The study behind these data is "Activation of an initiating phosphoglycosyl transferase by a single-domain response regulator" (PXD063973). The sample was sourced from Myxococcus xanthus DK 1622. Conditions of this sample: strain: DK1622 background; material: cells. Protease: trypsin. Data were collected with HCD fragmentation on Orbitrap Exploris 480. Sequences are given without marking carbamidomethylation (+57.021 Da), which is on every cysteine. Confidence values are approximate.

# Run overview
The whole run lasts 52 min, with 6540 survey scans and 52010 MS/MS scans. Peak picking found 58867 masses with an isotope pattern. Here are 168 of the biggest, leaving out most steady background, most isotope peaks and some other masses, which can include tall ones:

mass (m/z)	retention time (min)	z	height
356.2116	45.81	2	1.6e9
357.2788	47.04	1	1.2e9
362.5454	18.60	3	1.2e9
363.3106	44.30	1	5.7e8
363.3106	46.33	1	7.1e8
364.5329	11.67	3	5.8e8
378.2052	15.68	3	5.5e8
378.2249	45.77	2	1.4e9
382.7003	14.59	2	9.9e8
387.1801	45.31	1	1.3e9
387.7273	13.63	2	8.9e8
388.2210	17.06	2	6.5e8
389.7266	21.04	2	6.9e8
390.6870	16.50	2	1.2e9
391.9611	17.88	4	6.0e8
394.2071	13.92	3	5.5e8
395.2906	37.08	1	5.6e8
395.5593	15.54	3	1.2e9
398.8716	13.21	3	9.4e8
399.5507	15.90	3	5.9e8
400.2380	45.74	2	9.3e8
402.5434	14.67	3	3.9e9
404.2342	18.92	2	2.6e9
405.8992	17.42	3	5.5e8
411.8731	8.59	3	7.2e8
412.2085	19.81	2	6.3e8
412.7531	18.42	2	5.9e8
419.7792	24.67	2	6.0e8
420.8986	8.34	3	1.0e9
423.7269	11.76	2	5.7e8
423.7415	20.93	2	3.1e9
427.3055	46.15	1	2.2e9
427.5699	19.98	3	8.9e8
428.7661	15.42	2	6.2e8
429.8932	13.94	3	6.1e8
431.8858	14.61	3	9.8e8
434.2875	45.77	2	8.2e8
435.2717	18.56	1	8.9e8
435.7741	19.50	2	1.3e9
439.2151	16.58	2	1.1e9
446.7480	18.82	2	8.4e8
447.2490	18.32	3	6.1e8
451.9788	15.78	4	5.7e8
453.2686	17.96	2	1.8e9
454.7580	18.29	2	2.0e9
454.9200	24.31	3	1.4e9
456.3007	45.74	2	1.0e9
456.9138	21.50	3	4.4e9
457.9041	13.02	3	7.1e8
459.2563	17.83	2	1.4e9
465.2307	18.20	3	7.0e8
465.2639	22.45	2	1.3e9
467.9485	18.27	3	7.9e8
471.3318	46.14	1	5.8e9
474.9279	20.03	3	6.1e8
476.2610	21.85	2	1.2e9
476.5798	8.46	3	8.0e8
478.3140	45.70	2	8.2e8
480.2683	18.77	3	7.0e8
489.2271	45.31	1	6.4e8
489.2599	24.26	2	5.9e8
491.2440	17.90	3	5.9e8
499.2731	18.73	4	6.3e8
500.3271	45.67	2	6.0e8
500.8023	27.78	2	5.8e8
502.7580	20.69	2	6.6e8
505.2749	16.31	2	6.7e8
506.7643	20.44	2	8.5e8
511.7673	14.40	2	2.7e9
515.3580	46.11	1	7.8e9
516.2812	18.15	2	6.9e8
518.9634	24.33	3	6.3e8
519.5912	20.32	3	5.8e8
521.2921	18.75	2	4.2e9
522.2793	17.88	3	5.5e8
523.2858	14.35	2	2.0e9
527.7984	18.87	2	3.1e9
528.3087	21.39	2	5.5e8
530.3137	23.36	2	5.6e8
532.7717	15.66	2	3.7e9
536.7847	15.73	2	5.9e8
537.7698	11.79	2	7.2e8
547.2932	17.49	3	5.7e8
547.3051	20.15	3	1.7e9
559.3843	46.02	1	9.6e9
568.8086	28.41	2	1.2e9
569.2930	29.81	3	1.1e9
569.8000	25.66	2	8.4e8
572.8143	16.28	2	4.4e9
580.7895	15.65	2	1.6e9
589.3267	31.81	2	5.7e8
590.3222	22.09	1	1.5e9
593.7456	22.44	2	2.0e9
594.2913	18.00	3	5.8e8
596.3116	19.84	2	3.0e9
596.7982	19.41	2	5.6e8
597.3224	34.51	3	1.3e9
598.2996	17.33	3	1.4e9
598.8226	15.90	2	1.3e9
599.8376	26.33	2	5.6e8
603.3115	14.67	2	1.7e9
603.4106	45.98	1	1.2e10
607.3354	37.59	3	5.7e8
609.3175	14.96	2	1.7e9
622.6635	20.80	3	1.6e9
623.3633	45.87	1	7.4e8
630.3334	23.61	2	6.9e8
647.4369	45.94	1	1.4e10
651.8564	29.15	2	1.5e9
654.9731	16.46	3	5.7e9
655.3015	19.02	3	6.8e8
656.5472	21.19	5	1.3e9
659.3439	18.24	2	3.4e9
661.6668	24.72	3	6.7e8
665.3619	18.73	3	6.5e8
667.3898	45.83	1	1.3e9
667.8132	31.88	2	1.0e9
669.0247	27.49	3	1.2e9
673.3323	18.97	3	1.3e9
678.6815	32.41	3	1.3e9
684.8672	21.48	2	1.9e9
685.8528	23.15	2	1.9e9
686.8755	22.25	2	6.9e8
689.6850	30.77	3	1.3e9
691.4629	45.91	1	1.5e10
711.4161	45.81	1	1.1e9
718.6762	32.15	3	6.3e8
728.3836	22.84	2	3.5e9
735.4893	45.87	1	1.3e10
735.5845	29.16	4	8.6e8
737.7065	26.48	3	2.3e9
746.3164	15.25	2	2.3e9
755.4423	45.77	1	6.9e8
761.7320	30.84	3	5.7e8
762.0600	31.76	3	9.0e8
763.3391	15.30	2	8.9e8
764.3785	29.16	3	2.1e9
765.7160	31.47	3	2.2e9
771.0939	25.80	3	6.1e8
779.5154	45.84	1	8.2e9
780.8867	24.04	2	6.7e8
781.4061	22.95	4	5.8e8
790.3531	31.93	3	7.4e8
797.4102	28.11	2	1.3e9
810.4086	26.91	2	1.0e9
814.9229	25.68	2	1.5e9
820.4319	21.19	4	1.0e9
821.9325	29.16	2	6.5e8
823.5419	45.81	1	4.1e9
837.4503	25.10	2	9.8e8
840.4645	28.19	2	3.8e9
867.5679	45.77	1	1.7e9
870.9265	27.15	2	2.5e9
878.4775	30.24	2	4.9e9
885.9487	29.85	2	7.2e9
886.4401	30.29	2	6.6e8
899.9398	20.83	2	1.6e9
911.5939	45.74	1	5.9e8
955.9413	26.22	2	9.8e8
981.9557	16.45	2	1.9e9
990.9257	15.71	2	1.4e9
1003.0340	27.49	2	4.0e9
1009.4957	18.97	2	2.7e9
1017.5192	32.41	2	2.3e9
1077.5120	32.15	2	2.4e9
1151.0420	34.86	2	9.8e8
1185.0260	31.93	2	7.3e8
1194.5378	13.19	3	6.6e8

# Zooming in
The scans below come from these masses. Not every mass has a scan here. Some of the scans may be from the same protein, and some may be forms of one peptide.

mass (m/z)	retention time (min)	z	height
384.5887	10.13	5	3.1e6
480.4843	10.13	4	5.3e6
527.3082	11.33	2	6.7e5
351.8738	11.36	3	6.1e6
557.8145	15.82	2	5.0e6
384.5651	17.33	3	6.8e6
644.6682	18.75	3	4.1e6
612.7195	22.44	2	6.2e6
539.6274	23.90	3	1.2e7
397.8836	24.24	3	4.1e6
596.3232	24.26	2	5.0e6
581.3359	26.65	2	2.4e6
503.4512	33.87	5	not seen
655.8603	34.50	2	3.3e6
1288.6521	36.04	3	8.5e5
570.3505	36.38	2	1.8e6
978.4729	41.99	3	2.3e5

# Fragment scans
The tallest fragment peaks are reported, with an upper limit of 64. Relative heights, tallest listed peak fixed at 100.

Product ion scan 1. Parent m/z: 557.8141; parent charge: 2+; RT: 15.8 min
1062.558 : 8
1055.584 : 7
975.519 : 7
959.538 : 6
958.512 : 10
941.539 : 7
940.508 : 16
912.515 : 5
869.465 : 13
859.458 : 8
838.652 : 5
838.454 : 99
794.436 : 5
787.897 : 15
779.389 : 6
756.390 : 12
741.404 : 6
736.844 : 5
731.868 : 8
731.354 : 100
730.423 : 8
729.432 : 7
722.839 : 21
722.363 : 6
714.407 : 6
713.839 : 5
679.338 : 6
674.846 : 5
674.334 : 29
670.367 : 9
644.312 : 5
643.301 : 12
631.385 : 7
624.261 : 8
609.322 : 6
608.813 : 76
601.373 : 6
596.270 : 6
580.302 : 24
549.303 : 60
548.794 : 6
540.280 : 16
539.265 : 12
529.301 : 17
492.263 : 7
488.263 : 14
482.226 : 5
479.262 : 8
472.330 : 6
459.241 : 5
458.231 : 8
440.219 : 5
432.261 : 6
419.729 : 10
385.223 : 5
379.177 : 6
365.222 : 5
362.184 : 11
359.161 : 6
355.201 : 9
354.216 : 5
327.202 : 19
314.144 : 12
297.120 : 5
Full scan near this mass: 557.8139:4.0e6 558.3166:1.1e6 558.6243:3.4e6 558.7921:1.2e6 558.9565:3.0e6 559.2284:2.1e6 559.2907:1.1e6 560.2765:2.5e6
Putative peptide: RVEEELLAR [confident]
From: Pyruvate kinase (pyk, Q1CYU9)
Identified fragments:
- 385.223: b3
- 472.330: y4
- 549.303: precursor-NH3++
- 601.373: y5
- 643.301: b5
- 730.423: y6
- 756.390: b6
- 859.458: y7
- 869.465: b7
- 912.515: a8
- 940.508: b8
- 958.512: y8

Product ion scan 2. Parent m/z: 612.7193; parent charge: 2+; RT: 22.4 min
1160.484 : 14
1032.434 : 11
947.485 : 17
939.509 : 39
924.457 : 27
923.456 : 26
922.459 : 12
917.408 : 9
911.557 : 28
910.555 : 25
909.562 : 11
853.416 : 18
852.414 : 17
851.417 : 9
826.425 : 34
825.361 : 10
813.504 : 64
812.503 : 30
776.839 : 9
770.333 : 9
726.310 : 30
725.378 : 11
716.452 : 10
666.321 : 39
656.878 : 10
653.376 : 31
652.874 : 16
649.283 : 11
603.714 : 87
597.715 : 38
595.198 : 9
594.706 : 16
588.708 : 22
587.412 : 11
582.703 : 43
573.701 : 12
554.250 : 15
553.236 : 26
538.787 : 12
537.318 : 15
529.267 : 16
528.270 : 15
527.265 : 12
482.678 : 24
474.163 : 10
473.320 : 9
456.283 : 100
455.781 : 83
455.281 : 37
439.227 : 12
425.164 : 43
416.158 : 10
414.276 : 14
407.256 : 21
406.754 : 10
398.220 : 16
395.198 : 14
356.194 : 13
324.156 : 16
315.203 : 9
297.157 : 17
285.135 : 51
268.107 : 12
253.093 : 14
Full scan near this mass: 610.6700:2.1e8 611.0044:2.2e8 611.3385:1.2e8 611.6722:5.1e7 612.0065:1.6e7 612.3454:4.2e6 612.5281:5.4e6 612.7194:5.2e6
Putative peptide: none found
Some peaks fit a peptide that may have been co-isolated: DHSVNLLDTPGHQDFSEDTYR/4 at m/z 612.28, with b2 253.093, y3 439.227, b5 553.236, b6 666.321, y6 770.333, y9 1160.484

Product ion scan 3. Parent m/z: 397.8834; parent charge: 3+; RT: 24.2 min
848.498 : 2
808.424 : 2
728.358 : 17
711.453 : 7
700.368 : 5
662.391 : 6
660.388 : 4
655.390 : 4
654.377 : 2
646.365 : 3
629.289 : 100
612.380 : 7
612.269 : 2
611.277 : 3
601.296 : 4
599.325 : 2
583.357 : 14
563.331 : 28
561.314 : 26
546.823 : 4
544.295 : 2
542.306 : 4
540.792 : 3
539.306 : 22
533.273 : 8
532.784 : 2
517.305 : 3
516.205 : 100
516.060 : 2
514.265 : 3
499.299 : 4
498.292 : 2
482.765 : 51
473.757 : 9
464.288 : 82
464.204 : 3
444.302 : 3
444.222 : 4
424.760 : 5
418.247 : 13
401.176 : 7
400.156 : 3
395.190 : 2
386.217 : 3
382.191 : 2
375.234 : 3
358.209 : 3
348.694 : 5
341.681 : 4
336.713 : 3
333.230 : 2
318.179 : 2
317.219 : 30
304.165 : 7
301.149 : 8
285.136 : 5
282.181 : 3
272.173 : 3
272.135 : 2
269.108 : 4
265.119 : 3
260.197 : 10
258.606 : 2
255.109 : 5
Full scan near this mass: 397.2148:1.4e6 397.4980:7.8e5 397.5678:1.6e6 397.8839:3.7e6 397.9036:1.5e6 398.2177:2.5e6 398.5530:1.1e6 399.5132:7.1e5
Putative peptide: DREDLVFGIK [confident]
From: Pyruvate kinase (pyk, Q1CYU9)
Identified fragments:
- 255.109: b2-NH3
- 258.606: b4++
- 260.197: y2
- 272.135: b2
- 282.181: y5++
- 304.165: internal-VFG
- 317.219: y3
- 318.179: internal-FGI
- 401.176: b3
- 464.288: y4
- 514.265: b9-H2O++
- 516.205: b4
- 601.296: a5
- 611.277: b5-H2O
- 612.269: b5-NH3
- 629.289: b5
- 700.368: a6
- 728.358: b6

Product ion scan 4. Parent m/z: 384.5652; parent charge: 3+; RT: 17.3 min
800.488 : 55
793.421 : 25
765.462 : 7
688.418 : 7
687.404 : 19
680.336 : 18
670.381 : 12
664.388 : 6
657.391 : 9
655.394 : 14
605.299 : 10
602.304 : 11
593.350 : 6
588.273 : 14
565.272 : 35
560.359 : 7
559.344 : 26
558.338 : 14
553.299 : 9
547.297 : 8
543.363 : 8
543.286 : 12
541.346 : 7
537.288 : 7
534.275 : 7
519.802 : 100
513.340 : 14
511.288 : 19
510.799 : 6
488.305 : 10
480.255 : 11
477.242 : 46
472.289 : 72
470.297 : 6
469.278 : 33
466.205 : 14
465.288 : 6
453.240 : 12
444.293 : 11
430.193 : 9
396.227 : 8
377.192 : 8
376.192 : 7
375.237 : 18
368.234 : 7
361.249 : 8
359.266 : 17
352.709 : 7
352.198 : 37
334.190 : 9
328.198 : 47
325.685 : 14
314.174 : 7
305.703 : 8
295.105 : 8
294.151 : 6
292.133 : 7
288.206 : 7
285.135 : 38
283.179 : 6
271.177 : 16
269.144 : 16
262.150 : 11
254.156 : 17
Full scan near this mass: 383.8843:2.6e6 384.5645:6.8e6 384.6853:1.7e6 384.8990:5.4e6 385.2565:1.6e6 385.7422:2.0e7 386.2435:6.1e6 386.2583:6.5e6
Putative peptide: ITHLQAELVK [confident]
From: Extensin-like protein (MXAN_0636, Q1DEL9)
Identified fragments:
- 314.174: internal-AEL
- 334.190: b3-H2O
- 352.198: b3
- 359.266: y3
- 469.278: y8++
- 470.297: y4-H2O
- 480.255: internal-THLQ
- 488.305: y4
- 510.799: y9-H2O++
- 511.288: y9-NH3++
- 519.802: y9++
- 559.344: y5
- 670.381: y6-NH3
- 687.404: y6
- 793.421: b7
- 800.488: y7

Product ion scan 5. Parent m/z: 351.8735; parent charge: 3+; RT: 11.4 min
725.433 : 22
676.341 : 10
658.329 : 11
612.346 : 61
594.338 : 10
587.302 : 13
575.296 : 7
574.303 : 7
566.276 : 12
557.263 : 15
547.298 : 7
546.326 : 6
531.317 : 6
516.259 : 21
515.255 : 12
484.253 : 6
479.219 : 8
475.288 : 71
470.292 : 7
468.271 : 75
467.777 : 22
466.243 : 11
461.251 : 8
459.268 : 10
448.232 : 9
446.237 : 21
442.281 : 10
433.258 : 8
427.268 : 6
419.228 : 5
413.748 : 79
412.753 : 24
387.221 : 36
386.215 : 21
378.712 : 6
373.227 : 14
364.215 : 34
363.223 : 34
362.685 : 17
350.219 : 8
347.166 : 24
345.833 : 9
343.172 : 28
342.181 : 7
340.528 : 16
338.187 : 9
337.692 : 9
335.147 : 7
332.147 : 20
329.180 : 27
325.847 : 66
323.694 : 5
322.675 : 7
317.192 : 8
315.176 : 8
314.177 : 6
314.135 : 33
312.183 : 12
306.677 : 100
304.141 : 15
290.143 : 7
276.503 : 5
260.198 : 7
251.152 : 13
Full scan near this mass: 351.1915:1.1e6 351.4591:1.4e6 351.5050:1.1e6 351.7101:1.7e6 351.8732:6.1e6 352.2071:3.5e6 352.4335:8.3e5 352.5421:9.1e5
Putative peptide: TQVIHGGTLK [confident]
From: Pyruvate kinase (pyk, Q1CYU9)
Identified fragments:
- 260.198: y2
- 306.677: y6++
- 329.180: b3
- 338.187: b7-H2O++
- 350.219: internal-VIH
- 363.223: y7++
- 412.753: y8++
- 467.777: y9-H2O++
- 468.271: y9-NH3++
- 475.288: y5
- 594.338: y6-H2O
- 612.346: y6
- 676.341: b7-NH3
- 725.433: y7

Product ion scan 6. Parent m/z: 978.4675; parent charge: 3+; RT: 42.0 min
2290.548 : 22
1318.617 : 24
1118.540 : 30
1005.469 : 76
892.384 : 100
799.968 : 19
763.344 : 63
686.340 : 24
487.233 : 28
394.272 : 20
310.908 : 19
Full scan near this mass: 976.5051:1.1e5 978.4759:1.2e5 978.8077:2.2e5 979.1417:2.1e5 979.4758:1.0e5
Putative peptide: IVCTLGPASQSQEMLEALLEN[Deamidated]GMDVAR [tentative]
From: Pyruvate kinase (pyk, Q1CYU9), if the peptide is right
Identified fragments:
- 763.344: y7
- 892.384: y8
- 1005.469: y9
- 1118.540: y10
- 1318.617: y12

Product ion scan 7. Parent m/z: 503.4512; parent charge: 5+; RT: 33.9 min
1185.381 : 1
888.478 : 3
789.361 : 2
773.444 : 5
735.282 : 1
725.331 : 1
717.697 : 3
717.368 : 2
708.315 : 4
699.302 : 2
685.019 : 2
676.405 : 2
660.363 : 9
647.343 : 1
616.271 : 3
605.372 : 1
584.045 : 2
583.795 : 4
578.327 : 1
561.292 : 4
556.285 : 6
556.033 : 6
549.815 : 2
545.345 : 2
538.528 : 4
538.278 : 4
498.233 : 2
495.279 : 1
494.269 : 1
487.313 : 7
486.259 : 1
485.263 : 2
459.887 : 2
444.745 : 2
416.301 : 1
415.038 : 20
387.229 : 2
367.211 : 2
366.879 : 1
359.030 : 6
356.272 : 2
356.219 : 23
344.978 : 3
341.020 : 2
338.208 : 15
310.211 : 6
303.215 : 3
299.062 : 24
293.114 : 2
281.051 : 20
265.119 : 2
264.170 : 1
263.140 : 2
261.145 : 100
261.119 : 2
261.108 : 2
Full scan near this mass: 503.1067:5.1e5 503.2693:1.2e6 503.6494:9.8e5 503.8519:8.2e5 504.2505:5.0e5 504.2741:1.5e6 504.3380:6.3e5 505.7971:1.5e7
Putative peptide: none found

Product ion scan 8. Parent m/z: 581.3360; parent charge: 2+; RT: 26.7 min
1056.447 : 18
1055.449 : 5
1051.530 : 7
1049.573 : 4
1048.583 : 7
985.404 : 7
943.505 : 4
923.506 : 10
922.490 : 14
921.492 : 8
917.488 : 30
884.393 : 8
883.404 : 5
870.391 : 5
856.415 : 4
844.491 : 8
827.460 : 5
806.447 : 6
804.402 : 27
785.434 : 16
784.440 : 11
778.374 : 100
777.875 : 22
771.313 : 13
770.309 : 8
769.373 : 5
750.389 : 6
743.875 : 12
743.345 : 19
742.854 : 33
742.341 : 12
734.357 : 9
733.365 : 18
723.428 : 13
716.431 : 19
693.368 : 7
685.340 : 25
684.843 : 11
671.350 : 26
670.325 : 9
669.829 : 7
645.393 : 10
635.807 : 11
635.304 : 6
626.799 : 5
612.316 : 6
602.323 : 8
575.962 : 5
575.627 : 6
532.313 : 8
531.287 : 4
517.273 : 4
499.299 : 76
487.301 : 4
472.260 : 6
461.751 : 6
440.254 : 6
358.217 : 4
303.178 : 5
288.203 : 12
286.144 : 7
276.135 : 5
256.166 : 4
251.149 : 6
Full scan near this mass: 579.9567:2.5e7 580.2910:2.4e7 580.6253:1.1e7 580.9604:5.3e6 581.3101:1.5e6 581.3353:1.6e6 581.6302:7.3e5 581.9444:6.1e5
Putative peptide: LGFQALSQVAK [fairly confident]
From: Acetyltransferase, GNAT family (MXAN_4417, Q1D435)
Identified fragments:
- 517.273: b5
- 532.313: y5
- 645.393: y6
- 716.431: y7
- 827.460: y8-NH3
- 844.491: y8
- 1048.583: y10

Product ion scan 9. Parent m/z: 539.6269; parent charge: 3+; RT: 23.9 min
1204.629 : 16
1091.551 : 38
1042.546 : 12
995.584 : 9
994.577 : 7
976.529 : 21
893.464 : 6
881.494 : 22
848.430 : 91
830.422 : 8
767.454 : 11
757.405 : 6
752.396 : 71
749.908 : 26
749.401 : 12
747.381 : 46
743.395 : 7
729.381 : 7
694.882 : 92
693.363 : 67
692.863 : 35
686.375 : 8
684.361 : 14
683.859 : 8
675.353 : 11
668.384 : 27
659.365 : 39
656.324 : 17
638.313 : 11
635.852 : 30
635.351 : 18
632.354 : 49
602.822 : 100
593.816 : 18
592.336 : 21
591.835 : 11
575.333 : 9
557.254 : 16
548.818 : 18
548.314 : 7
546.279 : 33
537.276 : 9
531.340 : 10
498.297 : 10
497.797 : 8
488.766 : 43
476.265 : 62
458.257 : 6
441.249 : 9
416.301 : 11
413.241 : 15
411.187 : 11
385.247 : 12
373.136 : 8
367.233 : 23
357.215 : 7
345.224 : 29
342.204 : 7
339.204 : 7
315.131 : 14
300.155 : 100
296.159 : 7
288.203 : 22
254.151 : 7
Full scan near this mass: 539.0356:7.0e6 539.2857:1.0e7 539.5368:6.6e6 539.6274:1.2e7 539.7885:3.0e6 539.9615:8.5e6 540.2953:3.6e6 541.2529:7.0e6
Putative peptide: LDAILDKTDGVMVAR [confident]
From: Pyruvate kinase (pyk, Q1CYU9)
Identified fragments:
- 300.155: b3
- 342.204: internal-ILD
- 345.224: y3
- 357.215: internal-LDK
- 385.247: a4
- 413.241: b4
- 458.257: y4-H2O
- 476.265: y4
- 488.766: y9++
- 537.276: y10-H2O++
- 546.279: y10++
- 575.333: y5
- 593.816: y11-H2O++
- 602.822: y11++
- 632.354: y6
- 659.365: y12++
- 694.882: y13++
- 743.395: y14-H2O++
- 747.381: y7
- 752.396: y14++
- 830.422: y8-H2O
- 848.430: y8
- 976.529: y9
- 1042.546: b10
- 1091.551: y10
- 1204.629: y11

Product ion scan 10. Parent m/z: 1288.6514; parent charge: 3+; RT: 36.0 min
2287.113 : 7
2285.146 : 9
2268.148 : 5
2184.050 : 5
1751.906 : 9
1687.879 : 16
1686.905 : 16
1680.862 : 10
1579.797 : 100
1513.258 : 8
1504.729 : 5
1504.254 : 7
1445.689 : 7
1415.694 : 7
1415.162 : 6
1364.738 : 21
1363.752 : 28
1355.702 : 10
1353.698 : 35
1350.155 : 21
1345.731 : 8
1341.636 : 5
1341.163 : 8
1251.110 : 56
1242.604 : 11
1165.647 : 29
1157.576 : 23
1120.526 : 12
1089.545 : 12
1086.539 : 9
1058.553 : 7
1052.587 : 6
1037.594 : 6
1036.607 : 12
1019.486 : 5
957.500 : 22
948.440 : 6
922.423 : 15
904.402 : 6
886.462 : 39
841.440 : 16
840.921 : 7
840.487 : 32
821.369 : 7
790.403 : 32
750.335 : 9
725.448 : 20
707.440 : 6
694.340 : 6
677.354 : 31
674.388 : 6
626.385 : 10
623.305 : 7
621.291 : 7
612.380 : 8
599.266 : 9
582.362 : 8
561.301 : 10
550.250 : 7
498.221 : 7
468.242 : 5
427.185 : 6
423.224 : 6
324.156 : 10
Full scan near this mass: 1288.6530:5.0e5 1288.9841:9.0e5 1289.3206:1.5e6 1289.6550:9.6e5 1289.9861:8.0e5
Putative peptide: LGALTGLVDPVEPTPPEPEAEATPEPVAEAPDLSAEVR [fairly confident]
From: Extensin-like protein (MXAN_0636, Q1DEL9)
Identified fragments:
- 324.156: internal-PPE
- 423.224: internal-PVEP
- 427.185: internal-EPEA
- 468.242: internal-PVAEA
- 498.221: internal-PEAEA
- 550.250: internal-PPEPE
- 561.301: y5
- 599.266: internal-PEAEAT
- 621.291: internal-PPEPEA
- 623.305: internal-PEPVAE
- 626.385: b7
- 674.388: y6
- 677.354: y13++
- 707.440: b8-H2O
- 725.448: b8
- 790.403: y15++
- 840.487: b9
- 840.921: y16++
- 886.462: y8
- 957.500: y9
- 1036.607: b11
- 1086.539: y10
- 1089.545: y21++
- 1157.576: y11
- 1165.647: b12
- 1242.604: y24-NH3++
- 1251.110: y24++
- 1341.163: y26-H2O++
- 1341.636: y26-NH3++
- 1345.731: b14-H2O
- 1350.155: y26++
- 1353.698: y13
- 1363.752: b14
- 1504.254: y29-NH3++
- 1579.797: y15
- 1680.862: y16
- 1686.905: b17
- 1751.906: y17
- 2285.146: b23

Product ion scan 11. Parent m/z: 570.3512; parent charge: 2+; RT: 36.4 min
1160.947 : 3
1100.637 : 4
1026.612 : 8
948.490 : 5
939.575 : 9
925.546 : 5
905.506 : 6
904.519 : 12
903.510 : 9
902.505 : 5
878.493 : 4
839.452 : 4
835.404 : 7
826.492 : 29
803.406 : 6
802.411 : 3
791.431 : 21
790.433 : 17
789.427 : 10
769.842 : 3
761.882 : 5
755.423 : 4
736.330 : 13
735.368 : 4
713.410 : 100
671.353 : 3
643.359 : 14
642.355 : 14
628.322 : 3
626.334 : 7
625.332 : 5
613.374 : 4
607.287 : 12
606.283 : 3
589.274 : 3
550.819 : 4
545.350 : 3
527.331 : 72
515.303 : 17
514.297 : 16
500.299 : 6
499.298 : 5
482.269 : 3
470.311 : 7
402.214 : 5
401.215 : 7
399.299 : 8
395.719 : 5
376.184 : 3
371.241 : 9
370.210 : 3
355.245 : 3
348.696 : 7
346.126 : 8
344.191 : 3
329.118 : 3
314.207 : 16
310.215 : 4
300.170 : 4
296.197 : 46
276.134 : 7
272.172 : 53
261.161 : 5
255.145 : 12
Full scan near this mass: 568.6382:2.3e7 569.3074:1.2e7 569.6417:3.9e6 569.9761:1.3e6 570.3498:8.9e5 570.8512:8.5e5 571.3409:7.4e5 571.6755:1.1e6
Putative peptide: LSLLWGVVPR [confident]
From: Pyruvate kinase (pyk, Q1CYU9)
Identified fragments:
- 255.145: y2-NH3
- 272.172: y2
- 296.197: b3-H2O
- 300.170: internal-LW
- 314.207: b3
- 348.696: y6-NH3++
- 371.241: y3
- 470.311: y4
- 527.331: y5
- 613.374: b5
- 713.410: y6
- 826.492: y7
- 939.575: y8
- 1026.612: y9

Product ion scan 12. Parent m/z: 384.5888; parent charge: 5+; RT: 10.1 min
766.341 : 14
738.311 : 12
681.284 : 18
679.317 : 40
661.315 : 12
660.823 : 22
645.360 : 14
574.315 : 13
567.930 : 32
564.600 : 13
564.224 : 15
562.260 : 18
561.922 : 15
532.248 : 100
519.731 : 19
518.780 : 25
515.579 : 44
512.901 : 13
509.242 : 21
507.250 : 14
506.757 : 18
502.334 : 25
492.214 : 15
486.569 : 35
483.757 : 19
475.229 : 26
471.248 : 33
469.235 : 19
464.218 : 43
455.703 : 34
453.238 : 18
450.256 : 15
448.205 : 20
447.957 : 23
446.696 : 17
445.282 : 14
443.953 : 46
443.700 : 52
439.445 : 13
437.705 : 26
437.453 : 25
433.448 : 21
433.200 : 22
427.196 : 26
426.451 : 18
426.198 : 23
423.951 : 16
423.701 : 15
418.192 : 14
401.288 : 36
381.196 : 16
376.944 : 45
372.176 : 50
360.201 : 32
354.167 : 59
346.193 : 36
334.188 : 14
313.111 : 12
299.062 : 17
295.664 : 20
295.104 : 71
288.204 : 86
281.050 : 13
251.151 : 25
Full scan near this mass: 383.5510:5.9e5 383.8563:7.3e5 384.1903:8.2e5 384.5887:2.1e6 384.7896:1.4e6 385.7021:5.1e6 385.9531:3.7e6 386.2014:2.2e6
Putative peptide: LNFSHGSHEQHAENIAK [fairly confident]
From: Pyruvate kinase (pyk, Q1CYU9)
Identified fragments:
- 372.176: b7++
- 445.282: y4
- 486.569: y13+++
- 492.214: b13+++
- 515.579: y14+++
- 564.600: y15+++
- 567.930: b15+++
- 574.315: y5
- 645.360: y6
- 660.823: y12++
Probably co-isolated: HPHVFGDGQR/3 at m/z 383.86, with y3 360.201, b4 471.248, y4 475.229, y5 532.248, y6 679.317

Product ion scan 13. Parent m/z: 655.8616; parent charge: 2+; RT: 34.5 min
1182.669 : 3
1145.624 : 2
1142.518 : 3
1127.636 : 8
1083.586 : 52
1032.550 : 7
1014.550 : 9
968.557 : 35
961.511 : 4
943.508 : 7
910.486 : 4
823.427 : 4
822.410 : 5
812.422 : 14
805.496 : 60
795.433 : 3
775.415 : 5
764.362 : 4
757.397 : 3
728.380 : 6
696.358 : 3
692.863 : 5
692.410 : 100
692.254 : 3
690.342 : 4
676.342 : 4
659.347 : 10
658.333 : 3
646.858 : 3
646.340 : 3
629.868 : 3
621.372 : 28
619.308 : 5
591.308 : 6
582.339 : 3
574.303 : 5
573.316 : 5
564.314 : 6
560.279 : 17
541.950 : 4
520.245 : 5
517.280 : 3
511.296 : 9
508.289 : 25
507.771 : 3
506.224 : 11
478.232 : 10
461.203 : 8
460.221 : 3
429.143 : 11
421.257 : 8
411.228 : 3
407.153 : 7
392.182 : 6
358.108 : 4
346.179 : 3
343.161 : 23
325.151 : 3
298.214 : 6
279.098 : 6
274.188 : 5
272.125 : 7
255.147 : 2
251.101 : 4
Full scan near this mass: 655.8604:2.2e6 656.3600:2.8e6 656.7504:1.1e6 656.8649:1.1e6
Putative peptide: AGVDYIALSFVR [confident]
From: Pyruvate kinase (pyk, Q1CYU9)
Identified fragments:
- 251.101: internal-DY-CO
- 272.125: internal-GVD
- 274.188: y2
- 279.098: internal-DY
- 298.214: internal-IAL
- 325.151: b4-H2O
- 343.161: b4
- 392.182: internal-DYI
- 421.257: y3
- 478.232: a5
- 506.224: b5
- 508.289: y4
- 619.308: b6
- 621.372: y5
- 646.858: precursor-H2O++
- 690.342: b7
- 692.410: y6
- 805.496: y7
- 968.557: y8
- 1083.586: y9

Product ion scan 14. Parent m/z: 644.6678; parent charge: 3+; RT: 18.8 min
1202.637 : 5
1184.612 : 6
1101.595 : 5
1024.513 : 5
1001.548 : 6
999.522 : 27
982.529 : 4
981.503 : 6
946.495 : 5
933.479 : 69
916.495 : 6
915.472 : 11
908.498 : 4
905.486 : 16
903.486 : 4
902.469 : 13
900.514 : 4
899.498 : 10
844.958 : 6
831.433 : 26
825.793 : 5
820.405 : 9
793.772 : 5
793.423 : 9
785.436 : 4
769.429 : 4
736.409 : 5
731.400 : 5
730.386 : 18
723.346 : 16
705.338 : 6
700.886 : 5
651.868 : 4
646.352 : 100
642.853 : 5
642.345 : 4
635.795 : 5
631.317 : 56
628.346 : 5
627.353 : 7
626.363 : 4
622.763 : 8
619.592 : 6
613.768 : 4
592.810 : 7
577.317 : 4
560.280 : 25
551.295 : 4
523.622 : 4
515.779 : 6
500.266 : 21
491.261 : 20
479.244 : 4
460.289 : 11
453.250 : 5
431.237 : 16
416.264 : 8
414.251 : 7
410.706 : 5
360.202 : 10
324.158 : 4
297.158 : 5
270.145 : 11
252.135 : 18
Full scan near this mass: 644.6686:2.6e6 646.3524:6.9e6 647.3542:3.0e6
Putative peptide: ENPRPEPLPATVAEAGQR [confident]
From: Extensin-like protein (MXAN_0636, Q1DEL9)
Identified fragments:
- 252.135: internal-PAT-H2O
- 270.145: internal-PAT
- 324.158: internal-PEP
- 360.202: y3
- 410.706: b7++
- 431.237: y4
- 479.244: b4-H2O
- 491.261: y10-H2O++
- 500.266: y10++
- 515.779: b9++
- 551.295: b10++
- 560.280: y5
- 592.810: b11-H2O++
- 631.317: y6
- 642.345: b12-H2O++
- 705.338: b6-H2O
- 723.346: b6
- 730.386: y7
- 820.405: b7
- 831.433: y8
- 844.958: y16++
- 902.469: y9
- 905.486: a8
- 915.472: b8-H2O
- 933.479: b8
- 981.503: y10-H2O
- 999.522: y10
- 1184.612: b11-H2O
- 1202.637: b11

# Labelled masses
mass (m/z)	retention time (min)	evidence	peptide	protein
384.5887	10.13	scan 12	LNFSHGSHEQHAENIAK	pyk
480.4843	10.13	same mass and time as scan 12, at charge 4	LNFSHGSHEQHAENIAK	pyk
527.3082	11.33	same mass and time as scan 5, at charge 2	TQVIHGGTLK	pyk
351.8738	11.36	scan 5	TQVIHGGTLK	pyk
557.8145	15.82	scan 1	RVEEELLAR	pyk
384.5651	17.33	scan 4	ITHLQAELVK	Extensin-like protein (Q1DEL9)
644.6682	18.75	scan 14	ENPRPEPLPATVAEAGQR	Extensin-like protein (Q1DEL9)
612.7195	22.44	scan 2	no label	-
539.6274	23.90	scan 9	LDAILDKTDGVMVAR	pyk
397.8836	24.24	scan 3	DREDLVFGIK	pyk
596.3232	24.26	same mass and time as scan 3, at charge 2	DREDLVFGIK	pyk
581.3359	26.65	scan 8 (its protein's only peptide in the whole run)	LGFQALSQVAK	Acetyltransferase, GNAT family (Q1D435) (rests on one peptide)
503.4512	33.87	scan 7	no label	-
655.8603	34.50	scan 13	AGVDYIALSFVR	pyk
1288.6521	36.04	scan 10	LGALTGLVDPVEPTPPEPEAEATPEPVAEAPDLSAEVR	Extensin-like protein (Q1DEL9)
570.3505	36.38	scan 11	LSLLWGVVPR	pyk
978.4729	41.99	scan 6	IVCTLGPASQSQEMLEALLEN[Deamidated]GMDVAR (uncertain)	pyk, if the peptide is right

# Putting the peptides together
- Scans 1, 3, 5, 9, 11, 12 and 13: 7 peptides of Pyruvate kinase (pyk, Q1CYU9). These scans cover residues 33-49, 144-153, 174-195, 229-243, 413-422 and 436-444 of its 477 residues. Scan 6 may belong here too.
- Scans 4, 10 and 14: 3 peptides of Extensin-like protein (MXAN_0636, Q1DEL9). These scans cover residues 18-55, 205-222 and 227-236 of its 404 residues.